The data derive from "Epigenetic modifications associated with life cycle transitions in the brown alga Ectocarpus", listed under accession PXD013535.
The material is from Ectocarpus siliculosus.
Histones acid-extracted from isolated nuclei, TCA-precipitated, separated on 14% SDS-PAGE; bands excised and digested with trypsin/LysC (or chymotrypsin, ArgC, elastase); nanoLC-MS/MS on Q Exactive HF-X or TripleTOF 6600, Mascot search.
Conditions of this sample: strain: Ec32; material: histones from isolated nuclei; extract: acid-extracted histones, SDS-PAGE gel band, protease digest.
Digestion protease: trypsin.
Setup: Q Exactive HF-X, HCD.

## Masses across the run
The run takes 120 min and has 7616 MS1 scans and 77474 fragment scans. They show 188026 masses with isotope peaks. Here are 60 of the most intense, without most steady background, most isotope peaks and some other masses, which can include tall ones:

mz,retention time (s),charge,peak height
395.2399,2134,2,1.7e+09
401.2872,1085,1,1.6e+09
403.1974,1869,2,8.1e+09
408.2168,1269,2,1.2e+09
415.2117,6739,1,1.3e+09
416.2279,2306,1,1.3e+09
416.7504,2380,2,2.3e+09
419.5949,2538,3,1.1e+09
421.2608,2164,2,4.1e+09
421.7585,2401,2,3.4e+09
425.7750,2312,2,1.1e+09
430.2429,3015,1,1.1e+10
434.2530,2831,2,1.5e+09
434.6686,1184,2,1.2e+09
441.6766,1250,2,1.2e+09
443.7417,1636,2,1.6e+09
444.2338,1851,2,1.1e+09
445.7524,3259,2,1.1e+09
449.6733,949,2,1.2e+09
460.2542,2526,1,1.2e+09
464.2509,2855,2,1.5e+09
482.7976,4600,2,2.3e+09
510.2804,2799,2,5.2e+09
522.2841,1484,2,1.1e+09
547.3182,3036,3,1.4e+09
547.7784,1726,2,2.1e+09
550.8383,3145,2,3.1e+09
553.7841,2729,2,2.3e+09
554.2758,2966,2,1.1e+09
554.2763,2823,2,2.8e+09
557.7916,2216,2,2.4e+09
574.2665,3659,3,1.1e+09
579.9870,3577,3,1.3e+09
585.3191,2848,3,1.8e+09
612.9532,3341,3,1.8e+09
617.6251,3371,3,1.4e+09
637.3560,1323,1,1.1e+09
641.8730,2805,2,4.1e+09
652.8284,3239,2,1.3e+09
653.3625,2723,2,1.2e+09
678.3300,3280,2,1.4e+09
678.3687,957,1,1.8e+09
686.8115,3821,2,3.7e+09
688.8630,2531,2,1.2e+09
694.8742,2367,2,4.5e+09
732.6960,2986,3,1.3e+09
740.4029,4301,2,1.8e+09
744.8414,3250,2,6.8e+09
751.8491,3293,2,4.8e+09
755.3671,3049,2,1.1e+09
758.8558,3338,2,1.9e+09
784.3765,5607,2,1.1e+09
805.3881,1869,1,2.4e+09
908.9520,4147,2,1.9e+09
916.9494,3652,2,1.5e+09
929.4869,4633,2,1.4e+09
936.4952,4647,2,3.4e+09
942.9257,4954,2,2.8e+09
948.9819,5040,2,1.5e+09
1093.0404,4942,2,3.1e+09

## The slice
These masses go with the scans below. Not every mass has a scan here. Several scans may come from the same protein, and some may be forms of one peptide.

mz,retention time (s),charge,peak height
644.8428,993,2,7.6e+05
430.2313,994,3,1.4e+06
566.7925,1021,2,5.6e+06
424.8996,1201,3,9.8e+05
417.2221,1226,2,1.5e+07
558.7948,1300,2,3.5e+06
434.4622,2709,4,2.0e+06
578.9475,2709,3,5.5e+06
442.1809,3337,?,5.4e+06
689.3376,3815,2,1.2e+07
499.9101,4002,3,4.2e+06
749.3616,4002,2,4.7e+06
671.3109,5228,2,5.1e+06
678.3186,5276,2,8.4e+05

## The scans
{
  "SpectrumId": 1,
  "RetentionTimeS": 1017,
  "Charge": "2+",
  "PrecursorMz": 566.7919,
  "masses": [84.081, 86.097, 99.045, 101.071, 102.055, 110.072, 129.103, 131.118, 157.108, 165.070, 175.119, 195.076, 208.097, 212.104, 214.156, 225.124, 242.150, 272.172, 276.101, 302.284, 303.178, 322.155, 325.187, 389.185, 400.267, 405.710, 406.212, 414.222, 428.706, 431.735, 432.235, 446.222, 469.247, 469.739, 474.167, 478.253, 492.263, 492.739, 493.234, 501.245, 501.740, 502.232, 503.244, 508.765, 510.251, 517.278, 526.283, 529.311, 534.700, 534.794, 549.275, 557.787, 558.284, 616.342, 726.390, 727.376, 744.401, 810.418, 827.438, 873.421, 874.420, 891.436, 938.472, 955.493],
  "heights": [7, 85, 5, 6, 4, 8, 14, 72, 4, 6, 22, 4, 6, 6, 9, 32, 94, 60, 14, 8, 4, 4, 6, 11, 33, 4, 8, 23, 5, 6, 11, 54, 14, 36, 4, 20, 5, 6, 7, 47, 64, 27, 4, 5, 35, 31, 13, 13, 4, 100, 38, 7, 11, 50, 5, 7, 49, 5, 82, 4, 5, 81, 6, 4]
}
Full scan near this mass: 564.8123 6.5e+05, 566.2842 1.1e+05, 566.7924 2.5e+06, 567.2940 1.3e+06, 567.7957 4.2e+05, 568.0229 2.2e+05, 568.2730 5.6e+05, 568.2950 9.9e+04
Peaks accounted for:
84.081 immonium K-NH3
86.097 immonium L/I
101.071 immonium Q
102.055 immonium E
157.108 y1-H2O
175.119 y1
214.156 a2
225.124 b2-NH3
242.150 b2
272.172 y2
276.101 internal QM(ox)
325.187 b3-CH4SO
389.185 b3
400.267 y3
414.222 y7-CH4SO++
446.222 y7++
478.253 y8-CH4SO++
501.245 y8-H2O++
501.740 y8-NH3++
510.251 y8++
529.311 y4
534.794 parent-CH4SO++
557.787 parent-H2O++
558.284 parent-NH3++
616.342 y5
726.390 y6-H2O
727.376 y6-NH3
744.401 y6
827.438 y7-CH4SO
873.421 y7-H2O
891.436 y7
955.493 y8-CH4SO
Putative peptide: LQM(ox)QSEKPR (99%)
Source protein: ADP/ATP translocase (Esi_0211_0009, D7FR66)

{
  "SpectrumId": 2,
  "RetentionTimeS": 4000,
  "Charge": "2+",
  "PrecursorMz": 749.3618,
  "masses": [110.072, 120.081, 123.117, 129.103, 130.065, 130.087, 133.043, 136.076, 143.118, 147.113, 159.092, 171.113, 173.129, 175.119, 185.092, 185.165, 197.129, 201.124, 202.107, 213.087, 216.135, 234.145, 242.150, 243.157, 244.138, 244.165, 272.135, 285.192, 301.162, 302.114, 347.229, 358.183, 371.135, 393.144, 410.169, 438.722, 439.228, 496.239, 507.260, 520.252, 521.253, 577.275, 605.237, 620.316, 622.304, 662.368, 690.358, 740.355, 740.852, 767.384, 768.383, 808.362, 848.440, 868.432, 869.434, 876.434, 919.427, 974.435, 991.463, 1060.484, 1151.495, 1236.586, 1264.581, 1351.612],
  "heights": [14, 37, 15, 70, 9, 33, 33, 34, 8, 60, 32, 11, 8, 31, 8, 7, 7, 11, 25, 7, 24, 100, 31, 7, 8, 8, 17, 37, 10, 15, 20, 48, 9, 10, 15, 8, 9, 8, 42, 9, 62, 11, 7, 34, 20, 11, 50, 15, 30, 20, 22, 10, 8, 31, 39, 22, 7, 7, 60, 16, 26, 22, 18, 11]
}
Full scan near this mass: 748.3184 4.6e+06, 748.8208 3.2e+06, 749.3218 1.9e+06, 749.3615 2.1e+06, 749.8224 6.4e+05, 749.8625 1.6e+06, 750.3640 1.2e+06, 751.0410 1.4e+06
Peaks accounted for:
120.081 immonium F
129.103 y1-H2O
130.087 y1-NH3
133.043 immonium C(cam)
143.118 internal GL-CO
147.113 y1
159.092 immonium W
171.113 internal GL
173.129 internal LS-CO
201.124 internal LS
216.135 y2-H2O
234.145 y2
244.138 a2
272.135 b2
302.114 internal WD
347.229 y3
438.722 b7++
496.239 b8++
507.260 y4
520.252 b4
577.275 b5
662.368 a6
690.358 b6
740.355 parent-H2O++
740.852 parent-NH3++
808.362 y6
848.440 a7
876.434 b7
974.435 b8-NH3
991.463 b8
1151.495 b9
1236.586 a10
1264.581 b10
1351.612 b11
Putative peptide: RDFTGLWDC(cam)LSK (99%)
Source protein: ADP/ATP translocase (Esi_0211_0009, D7FR66)

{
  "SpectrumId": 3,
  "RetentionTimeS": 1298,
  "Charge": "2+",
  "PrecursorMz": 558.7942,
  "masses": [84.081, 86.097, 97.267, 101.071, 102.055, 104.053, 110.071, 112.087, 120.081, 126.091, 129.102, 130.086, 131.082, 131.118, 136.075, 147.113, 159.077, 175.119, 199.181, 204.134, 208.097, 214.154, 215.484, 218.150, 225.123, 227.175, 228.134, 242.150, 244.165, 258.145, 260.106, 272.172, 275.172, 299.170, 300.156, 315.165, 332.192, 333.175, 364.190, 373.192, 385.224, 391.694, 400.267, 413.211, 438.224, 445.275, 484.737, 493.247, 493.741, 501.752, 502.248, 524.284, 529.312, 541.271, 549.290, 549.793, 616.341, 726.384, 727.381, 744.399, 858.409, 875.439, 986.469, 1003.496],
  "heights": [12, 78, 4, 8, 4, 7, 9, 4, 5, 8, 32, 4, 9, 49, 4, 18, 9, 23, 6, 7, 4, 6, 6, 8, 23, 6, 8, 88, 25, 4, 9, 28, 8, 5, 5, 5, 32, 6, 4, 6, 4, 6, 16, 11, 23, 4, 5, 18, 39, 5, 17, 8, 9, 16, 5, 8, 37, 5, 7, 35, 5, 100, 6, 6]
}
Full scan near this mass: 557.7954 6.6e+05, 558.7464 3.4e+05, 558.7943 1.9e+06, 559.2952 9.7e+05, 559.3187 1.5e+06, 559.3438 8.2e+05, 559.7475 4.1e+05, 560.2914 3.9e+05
Relative to scan 1, this peptide measures about 16.00 Da lighter. The peaks in common include that scan's b2, y1, y2, y3, y4, y5 and y6. Shifted by that mass, divided by the ion's charge: scan 1's b3 to 373.192, y7 to 875.439, y7++ to 438.224, y8++ to 502.248.
Peaks accounted for:
84.081 immonium K-NH3
86.097 immonium L/I
101.071 immonium Q
102.055 immonium E
104.053 immonium M
112.087 immonium R-NH3
175.119 y1
214.154 a2
225.123 b2-NH3
242.150 b2
258.145 internal EK
260.106 internal QM
272.172 y2
364.190 y6-NH3++
373.192 b3
400.267 y3
438.224 y7++
493.247 y8-H2O++
493.741 y8-NH3++
502.248 y8++
529.312 y4
549.793 parent-H2O++
616.341 y5
726.384 y6-H2O
744.399 y6
858.409 y7-NH3
875.439 y7
986.469 y8-NH3
1003.496 y8
Putative peptide: LQMQSEKPR (99%)
Source protein: ADP/ATP translocase (Esi_0211_0009, D7FR66)

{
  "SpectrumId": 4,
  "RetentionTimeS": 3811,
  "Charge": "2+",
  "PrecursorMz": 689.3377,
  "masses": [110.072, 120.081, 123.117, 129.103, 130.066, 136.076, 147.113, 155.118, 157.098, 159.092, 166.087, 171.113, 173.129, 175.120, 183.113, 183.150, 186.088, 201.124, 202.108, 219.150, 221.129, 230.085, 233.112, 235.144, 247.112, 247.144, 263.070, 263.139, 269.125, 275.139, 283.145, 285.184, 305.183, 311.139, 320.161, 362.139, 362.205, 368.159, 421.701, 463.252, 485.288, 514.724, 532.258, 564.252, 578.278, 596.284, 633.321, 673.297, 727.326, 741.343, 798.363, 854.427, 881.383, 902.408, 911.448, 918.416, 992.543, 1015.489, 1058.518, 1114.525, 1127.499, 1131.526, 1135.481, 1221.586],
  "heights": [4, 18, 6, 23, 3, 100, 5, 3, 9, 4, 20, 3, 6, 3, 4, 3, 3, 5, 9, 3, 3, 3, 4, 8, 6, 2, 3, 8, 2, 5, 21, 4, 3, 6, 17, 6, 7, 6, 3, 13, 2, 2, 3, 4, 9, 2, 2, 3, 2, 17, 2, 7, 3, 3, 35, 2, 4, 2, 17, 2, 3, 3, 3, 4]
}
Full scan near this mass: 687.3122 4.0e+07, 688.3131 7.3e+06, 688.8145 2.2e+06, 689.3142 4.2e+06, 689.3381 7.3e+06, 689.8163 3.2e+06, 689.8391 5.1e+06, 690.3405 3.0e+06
Peaks accounted for:
120.081 immonium F
129.103 a2
136.076 immonium Y
147.113 y1
157.098 b2
171.113 internal GL
201.124 y2-NH3
235.144 internal VY-CO
263.139 internal VY
283.145 internal YF-CO
305.183 y3
311.139 internal YF
320.161 b3
362.205 y4
368.159 internal YFG
463.252 y5
578.278 y6
741.343 y7
854.427 y8
911.448 y9
1058.518 y10
1221.586 y11
Putative peptide: GVYFGLYDTGSAK (99%)
Source protein: ADP/ATP translocase (Esi_0211_0009, D7FR66)

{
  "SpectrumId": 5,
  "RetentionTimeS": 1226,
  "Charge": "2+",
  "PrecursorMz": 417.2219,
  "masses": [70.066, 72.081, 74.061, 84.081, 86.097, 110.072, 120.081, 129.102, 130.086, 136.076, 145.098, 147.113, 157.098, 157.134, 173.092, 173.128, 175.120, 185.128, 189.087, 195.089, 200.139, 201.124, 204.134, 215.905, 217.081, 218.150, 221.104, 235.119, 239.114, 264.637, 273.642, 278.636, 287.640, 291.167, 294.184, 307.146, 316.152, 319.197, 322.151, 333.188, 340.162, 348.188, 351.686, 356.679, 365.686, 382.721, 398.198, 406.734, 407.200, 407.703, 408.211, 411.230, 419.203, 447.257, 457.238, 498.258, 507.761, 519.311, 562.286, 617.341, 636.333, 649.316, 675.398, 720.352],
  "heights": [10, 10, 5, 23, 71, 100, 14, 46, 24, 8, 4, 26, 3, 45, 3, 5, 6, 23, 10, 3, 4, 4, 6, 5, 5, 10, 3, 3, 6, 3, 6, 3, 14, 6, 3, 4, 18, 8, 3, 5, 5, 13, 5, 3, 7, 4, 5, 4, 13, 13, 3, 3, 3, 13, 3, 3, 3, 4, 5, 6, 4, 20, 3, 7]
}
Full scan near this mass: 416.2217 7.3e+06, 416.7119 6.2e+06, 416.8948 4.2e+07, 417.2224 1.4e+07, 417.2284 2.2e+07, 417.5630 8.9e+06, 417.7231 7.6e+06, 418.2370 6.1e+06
Peaks accounted for:
72.081 immonium V
84.081 immonium K-NH3
86.097 immonium L/I
129.102 y1-H2O
130.086 y1-NH3
147.113 y1
157.098 internal VG
157.134 a2
185.128 b2
204.134 y2
291.167 y3
348.188 y4
447.257 y5
562.286 y6
649.316 y7
720.352 y8
Putative peptide: LASDVGSGK (99%)
Source protein: ADP/ATP translocase (Esi_0211_0009, D7FR66)

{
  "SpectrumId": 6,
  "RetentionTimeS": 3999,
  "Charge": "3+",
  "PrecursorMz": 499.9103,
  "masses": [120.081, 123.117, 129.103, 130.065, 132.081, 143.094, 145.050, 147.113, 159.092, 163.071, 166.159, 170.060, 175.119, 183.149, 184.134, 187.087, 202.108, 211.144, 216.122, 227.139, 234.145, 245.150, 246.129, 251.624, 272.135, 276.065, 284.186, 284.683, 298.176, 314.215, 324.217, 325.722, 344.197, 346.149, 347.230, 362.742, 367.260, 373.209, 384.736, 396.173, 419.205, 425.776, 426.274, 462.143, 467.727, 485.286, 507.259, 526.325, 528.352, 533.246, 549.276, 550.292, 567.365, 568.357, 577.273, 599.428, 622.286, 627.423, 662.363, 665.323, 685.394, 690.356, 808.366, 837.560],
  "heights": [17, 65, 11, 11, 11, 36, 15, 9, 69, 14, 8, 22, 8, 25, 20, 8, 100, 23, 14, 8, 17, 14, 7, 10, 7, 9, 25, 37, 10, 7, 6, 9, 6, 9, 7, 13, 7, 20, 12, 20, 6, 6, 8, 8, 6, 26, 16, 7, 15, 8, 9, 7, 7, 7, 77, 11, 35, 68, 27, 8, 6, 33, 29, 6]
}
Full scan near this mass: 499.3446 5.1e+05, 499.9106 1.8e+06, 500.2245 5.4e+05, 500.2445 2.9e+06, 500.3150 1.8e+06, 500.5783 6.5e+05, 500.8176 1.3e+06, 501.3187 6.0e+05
The same neutral mass as scan 2, at another charge and at about the same time. The peaks in common include that scan's b2, b5, b6, y1, y2, y3, y4 and y6.
Peaks accounted for:
120.081 immonium F
129.103 y1-H2O
147.113 y1
159.092 immonium W
234.145 y2
251.624 b4-H2O++
272.135 b2
347.230 y3
396.173 y6-NH3++
419.205 b3
462.143 internal WDC(cam)
507.259 y4
549.276 a5
577.273 b5
622.286 y5
662.363 a6
690.356 b6
808.366 y6
Putative peptide: RDFTGLWDC(cam)LSK (99%)
Source protein: ADP/ATP translocase (Esi_0211_0009, D7FR66)

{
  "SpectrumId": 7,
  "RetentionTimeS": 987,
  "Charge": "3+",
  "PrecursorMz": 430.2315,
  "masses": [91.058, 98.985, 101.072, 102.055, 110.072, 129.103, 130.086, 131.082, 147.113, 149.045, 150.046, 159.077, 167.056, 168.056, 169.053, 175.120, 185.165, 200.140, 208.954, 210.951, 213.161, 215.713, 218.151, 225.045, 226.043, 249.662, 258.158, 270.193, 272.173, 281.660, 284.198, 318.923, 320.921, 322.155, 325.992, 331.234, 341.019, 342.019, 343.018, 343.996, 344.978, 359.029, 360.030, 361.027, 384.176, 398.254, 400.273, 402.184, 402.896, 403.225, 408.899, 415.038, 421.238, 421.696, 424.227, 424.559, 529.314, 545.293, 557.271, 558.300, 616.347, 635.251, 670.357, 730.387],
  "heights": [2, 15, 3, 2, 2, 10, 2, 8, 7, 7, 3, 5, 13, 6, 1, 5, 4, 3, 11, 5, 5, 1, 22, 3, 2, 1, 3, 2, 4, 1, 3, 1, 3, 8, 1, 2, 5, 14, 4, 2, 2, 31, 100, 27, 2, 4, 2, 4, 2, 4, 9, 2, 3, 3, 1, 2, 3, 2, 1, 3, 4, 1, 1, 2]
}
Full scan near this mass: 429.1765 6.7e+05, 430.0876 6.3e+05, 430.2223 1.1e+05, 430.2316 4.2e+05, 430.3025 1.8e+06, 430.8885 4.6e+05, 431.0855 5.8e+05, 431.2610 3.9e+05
Relative to scan 1, this peptide measures about 156.10 Da heavier. Shared peaks include scan 1's y1, y2, y3, y4 and y5. Shifted by that mass: scan 1's b2 to 398.254 (b3 here), b3 to 545.293 (b4 here).
Peaks accounted for:
101.072 immonium Q
102.055 immonium E
175.120 y1
270.193 b2
272.173 y2
398.254 b3
400.273 y3
408.899 parent-CH4SO+++
424.227 parent-H2O+++
424.559 parent-NH3+++
529.314 y4
545.293 b4
616.347 y5
Putative peptide: RLQM(ox)QSEKPR (90%)
Source protein: ADP/ATP translocase (Esi_0211_0009, D7FR66)

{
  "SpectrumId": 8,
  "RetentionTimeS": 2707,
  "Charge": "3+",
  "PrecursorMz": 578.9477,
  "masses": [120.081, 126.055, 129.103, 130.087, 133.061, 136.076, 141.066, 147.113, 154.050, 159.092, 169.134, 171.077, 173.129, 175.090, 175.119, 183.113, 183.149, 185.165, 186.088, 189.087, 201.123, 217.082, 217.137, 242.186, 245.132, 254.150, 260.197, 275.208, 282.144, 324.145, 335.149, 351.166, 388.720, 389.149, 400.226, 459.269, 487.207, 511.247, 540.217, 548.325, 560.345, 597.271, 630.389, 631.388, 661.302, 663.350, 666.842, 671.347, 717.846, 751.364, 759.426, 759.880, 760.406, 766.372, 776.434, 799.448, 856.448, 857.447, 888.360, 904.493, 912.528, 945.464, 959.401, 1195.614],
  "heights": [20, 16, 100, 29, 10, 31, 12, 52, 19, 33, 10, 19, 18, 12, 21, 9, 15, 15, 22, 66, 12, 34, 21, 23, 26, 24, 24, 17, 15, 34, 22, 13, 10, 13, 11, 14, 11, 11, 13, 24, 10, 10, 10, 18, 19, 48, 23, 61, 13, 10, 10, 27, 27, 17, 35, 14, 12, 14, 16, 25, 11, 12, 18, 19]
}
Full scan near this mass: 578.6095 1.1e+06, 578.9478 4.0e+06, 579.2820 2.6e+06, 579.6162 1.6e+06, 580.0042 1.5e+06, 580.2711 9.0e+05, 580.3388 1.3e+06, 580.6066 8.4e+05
Peaks accounted for:
129.103 y1-H2O
130.087 y1-NH3
136.076 immonium Y
147.113 y1
159.092 immonium W
189.087 a2
217.082 b2
275.208 y2
388.720 y6++
389.149 internal LDC(cam)
487.207 internal WHY
540.217 b4
548.325 y4
663.350 y5
666.842 y11++
751.364 y12-NH3++
759.880 y12++
776.434 y6
888.360 b7
904.493 y8
959.401 b8
1195.614 y10
Putative peptide: SEWHYQGALDC(cam)LKK (99%)
Source protein: ADP/ATP translocase (Esi_0211_0009, D7FR66)

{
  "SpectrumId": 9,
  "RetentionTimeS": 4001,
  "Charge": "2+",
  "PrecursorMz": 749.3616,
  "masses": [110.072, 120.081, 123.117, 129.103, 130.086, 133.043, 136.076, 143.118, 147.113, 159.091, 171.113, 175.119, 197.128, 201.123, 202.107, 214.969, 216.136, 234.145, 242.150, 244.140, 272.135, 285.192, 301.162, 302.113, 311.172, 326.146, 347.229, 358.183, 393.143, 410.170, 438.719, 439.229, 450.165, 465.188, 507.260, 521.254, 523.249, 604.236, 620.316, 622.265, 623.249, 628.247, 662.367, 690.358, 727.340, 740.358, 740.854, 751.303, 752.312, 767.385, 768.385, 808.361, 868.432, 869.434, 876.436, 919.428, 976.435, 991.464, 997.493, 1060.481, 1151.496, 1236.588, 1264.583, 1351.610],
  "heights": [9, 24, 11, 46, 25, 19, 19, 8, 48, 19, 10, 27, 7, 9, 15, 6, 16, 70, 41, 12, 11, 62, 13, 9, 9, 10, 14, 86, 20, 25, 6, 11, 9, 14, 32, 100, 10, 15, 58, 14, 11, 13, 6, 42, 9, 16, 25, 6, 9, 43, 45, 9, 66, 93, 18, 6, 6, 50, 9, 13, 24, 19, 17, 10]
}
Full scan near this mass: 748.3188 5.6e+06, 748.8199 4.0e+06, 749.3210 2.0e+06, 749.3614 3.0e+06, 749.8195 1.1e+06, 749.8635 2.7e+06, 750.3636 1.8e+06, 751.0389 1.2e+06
The same precursor as scan 2 and at about the same time. Shared peaks include scan 2's b9, b10, b11, y1, y2, y3, y4 and y6.
Peaks accounted for:
120.081 immonium F
129.103 y1-H2O
130.086 y1-NH3
133.043 immonium C(cam)
147.113 y1
159.091 immonium W
216.136 y2-H2O
234.145 y2
244.140 a2
272.135 b2
347.229 y3
438.719 b7++
507.260 y4
662.367 a6
690.358 b6
740.358 parent-H2O++
740.854 parent-NH3++
808.361 y6
876.436 b7
991.464 b8
1151.496 b9
1236.588 a10
1264.583 b10
1351.610 b11
Putative peptide: RDFTGLWDC(cam)LSK (99%)
Source protein: ADP/ATP translocase (Esi_0211_0009, D7FR66)

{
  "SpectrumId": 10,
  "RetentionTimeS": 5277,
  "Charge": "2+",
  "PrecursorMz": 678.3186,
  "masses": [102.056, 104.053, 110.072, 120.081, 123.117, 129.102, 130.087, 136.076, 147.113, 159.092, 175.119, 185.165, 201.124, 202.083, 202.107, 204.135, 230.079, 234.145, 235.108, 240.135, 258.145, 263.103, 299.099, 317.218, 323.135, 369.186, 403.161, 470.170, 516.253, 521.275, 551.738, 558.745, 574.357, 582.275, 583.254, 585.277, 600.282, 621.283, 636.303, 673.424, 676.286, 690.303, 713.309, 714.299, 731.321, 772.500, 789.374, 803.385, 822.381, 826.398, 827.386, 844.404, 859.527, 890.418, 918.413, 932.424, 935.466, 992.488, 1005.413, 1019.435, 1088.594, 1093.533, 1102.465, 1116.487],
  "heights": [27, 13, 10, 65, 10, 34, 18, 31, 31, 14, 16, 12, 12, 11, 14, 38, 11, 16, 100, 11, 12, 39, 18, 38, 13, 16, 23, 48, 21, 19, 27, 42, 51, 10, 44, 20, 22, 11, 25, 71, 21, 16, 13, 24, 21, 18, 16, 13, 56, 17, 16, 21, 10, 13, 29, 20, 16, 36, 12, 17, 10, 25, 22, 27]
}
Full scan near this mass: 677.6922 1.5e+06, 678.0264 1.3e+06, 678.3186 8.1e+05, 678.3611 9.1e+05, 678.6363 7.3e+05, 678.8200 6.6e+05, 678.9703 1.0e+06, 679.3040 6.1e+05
Peaks accounted for:
120.081 immonium F
129.102 y1-H2O
130.087 y1-NH3
147.113 y1
159.092 immonium W
234.145 y2
235.108 a2
263.103 b2
403.161 b4-H2O
521.275 y4
636.303 y5
822.381 y6
935.466 y7
992.488 y8
1093.533 y9
Putative peptide: DFTGLWDC(pam)LSK (75%); other (25%)
Source protein: ADP/ATP translocase (Esi_0211_0009, D7FR66), if the peptide is right

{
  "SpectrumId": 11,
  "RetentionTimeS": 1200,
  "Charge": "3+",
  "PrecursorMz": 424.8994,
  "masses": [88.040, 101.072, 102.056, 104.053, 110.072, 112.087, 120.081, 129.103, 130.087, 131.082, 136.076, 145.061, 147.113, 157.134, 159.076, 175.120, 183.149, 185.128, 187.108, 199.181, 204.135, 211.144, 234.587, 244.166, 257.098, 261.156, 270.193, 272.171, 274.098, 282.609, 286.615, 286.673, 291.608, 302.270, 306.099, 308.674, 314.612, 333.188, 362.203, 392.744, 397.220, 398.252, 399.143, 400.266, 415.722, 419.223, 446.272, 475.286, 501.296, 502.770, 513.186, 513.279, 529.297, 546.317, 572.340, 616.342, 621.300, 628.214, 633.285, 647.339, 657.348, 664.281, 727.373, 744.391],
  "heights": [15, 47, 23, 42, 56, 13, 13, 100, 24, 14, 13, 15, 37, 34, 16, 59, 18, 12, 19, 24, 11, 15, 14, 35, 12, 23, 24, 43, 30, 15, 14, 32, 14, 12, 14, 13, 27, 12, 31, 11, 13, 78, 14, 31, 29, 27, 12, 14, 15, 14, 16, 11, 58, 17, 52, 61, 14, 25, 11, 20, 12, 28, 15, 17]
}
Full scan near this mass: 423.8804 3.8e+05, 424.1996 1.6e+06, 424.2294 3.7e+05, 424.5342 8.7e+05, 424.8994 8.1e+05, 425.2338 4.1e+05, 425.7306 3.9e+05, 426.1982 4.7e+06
Relative to scan 7, this peptide measures about 16.00 Da lighter. Shared peaks include scan 7's b2, b3, y1, y2, y3 and y5. Moved by the same mass: that scan's b4 to 529.297.
Peaks accounted for:
101.072 immonium Q
102.056 immonium E
104.053 immonium M
112.087 immonium R-NH3
175.120 y1
270.193 b2
272.171 y2
308.674 y5++
398.252 b3
400.266 y3
419.223 parent-NH3+++
501.296 a4
529.297 b4
616.342 y5
657.348 b5
727.373 y6-NH3
744.391 b6
Putative peptide: RLQMQSEKPR (99%)
Source protein: ADP/ATP translocase (Esi_0211_0009, D7FR66)
Probable co-eluting peptide: HGGM(ox)NDAPLTNK (3+), giving y1 147.113, y2 261.156, y3 362.203, b4 399.143, y4 475.286, b5 513.186, y5 572.340, b6 628.214

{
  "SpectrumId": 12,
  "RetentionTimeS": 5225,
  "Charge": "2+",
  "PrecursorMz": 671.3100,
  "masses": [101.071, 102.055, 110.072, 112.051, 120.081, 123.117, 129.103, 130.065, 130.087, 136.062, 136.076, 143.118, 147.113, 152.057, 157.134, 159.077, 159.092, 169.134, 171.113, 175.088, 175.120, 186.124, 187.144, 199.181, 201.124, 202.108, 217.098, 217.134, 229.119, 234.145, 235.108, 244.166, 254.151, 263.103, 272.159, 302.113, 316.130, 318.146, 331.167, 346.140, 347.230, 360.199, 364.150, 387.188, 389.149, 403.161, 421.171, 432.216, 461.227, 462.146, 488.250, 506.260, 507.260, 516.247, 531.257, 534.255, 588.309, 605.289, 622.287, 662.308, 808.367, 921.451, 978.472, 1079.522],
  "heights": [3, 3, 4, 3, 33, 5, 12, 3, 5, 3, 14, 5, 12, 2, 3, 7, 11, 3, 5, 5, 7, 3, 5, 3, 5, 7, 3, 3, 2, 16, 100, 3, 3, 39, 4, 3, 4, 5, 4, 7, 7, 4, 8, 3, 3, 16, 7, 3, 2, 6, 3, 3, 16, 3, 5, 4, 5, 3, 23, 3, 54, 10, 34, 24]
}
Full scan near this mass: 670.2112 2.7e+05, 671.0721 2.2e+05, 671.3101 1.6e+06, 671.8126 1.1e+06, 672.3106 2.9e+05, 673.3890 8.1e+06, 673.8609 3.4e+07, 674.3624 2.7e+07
Against scan 9, this peptide measures about 156.10 Da lighter. Shared peaks include scan 9's y1, y2, y3, y4 and y6. Shifted by that mass: scan 9's b6 to 534.255 (b5 here).
Peaks accounted for:
120.081 immonium F
129.103 y1-H2O
130.087 y1-NH3
143.118 internal GL-CO
147.113 y1
159.077 internal TG
159.092 immonium W
171.113 internal GL
201.124 internal LS
234.145 y2
235.108 a2
254.151 internal TGL-H2O
263.103 b2
272.159 internal TGL
302.113 internal WD
346.140 b3-H2O
347.230 y3
364.150 b3
389.149 internal DC(cam)L
403.161 b4-H2O
421.171 b4
461.227 y7++
462.146 internal WDC(cam)
506.260 a5
507.260 y4
516.247 b5-H2O
531.257 y9-H2O++
534.255 b5
605.289 y10-NH3++
622.287 y5
662.308 parent-H2O++
808.367 y6
921.451 y7
978.472 y8
1079.522 y9
Putative peptide: DFTGLWDC(cam)LSK (99%)
Source protein: ADP/ATP translocase (Esi_0211_0009, D7FR66)

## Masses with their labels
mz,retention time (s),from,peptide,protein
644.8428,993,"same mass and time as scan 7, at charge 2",RLQM(ox)QSEKPR,ADP/ATP translocase (D7FR66)
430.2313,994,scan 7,RLQM(ox)QSEKPR,ADP/ATP translocase (D7FR66)
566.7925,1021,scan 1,LQM(ox)QSEKPR,ADP/ATP translocase (D7FR66)
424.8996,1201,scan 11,RLQMQSEKPR,ADP/ATP translocase (D7FR66)
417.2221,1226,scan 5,LASDVGSGK,ADP/ATP translocase (D7FR66)
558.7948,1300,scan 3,LQMQSEKPR,ADP/ATP translocase (D7FR66)
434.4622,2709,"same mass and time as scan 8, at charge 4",SEWHYQGALDC(cam)LKK,ADP/ATP translocase (D7FR66)
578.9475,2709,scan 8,SEWHYQGALDC(cam)LKK,ADP/ATP translocase (D7FR66)
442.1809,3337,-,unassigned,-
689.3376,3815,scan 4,GVYFGLYDTGSAK,ADP/ATP translocase (D7FR66)
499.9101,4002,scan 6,RDFTGLWDC(cam)LSK,ADP/ATP translocase (D7FR66)
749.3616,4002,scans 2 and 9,RDFTGLWDC(cam)LSK,ADP/ATP translocase (D7FR66)
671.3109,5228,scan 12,DFTGLWDC(cam)LSK,ADP/ATP translocase (D7FR66)
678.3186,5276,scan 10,DFTGLWDC(pam)LSK (uncertain),"ADP/ATP translocase (D7FR66), if the peptide is right"

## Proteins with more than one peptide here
- Scans 1, 2, 3, 4, 5, 6, 7, 8, 9, 11 and 12: 7 peptides of ADP/ATP translocase (Esi_0211_0009, D7FR66). These scans cover residues 143-163, 190-202 and 241-264 of its 305 residues. Scan 10 may belong here too.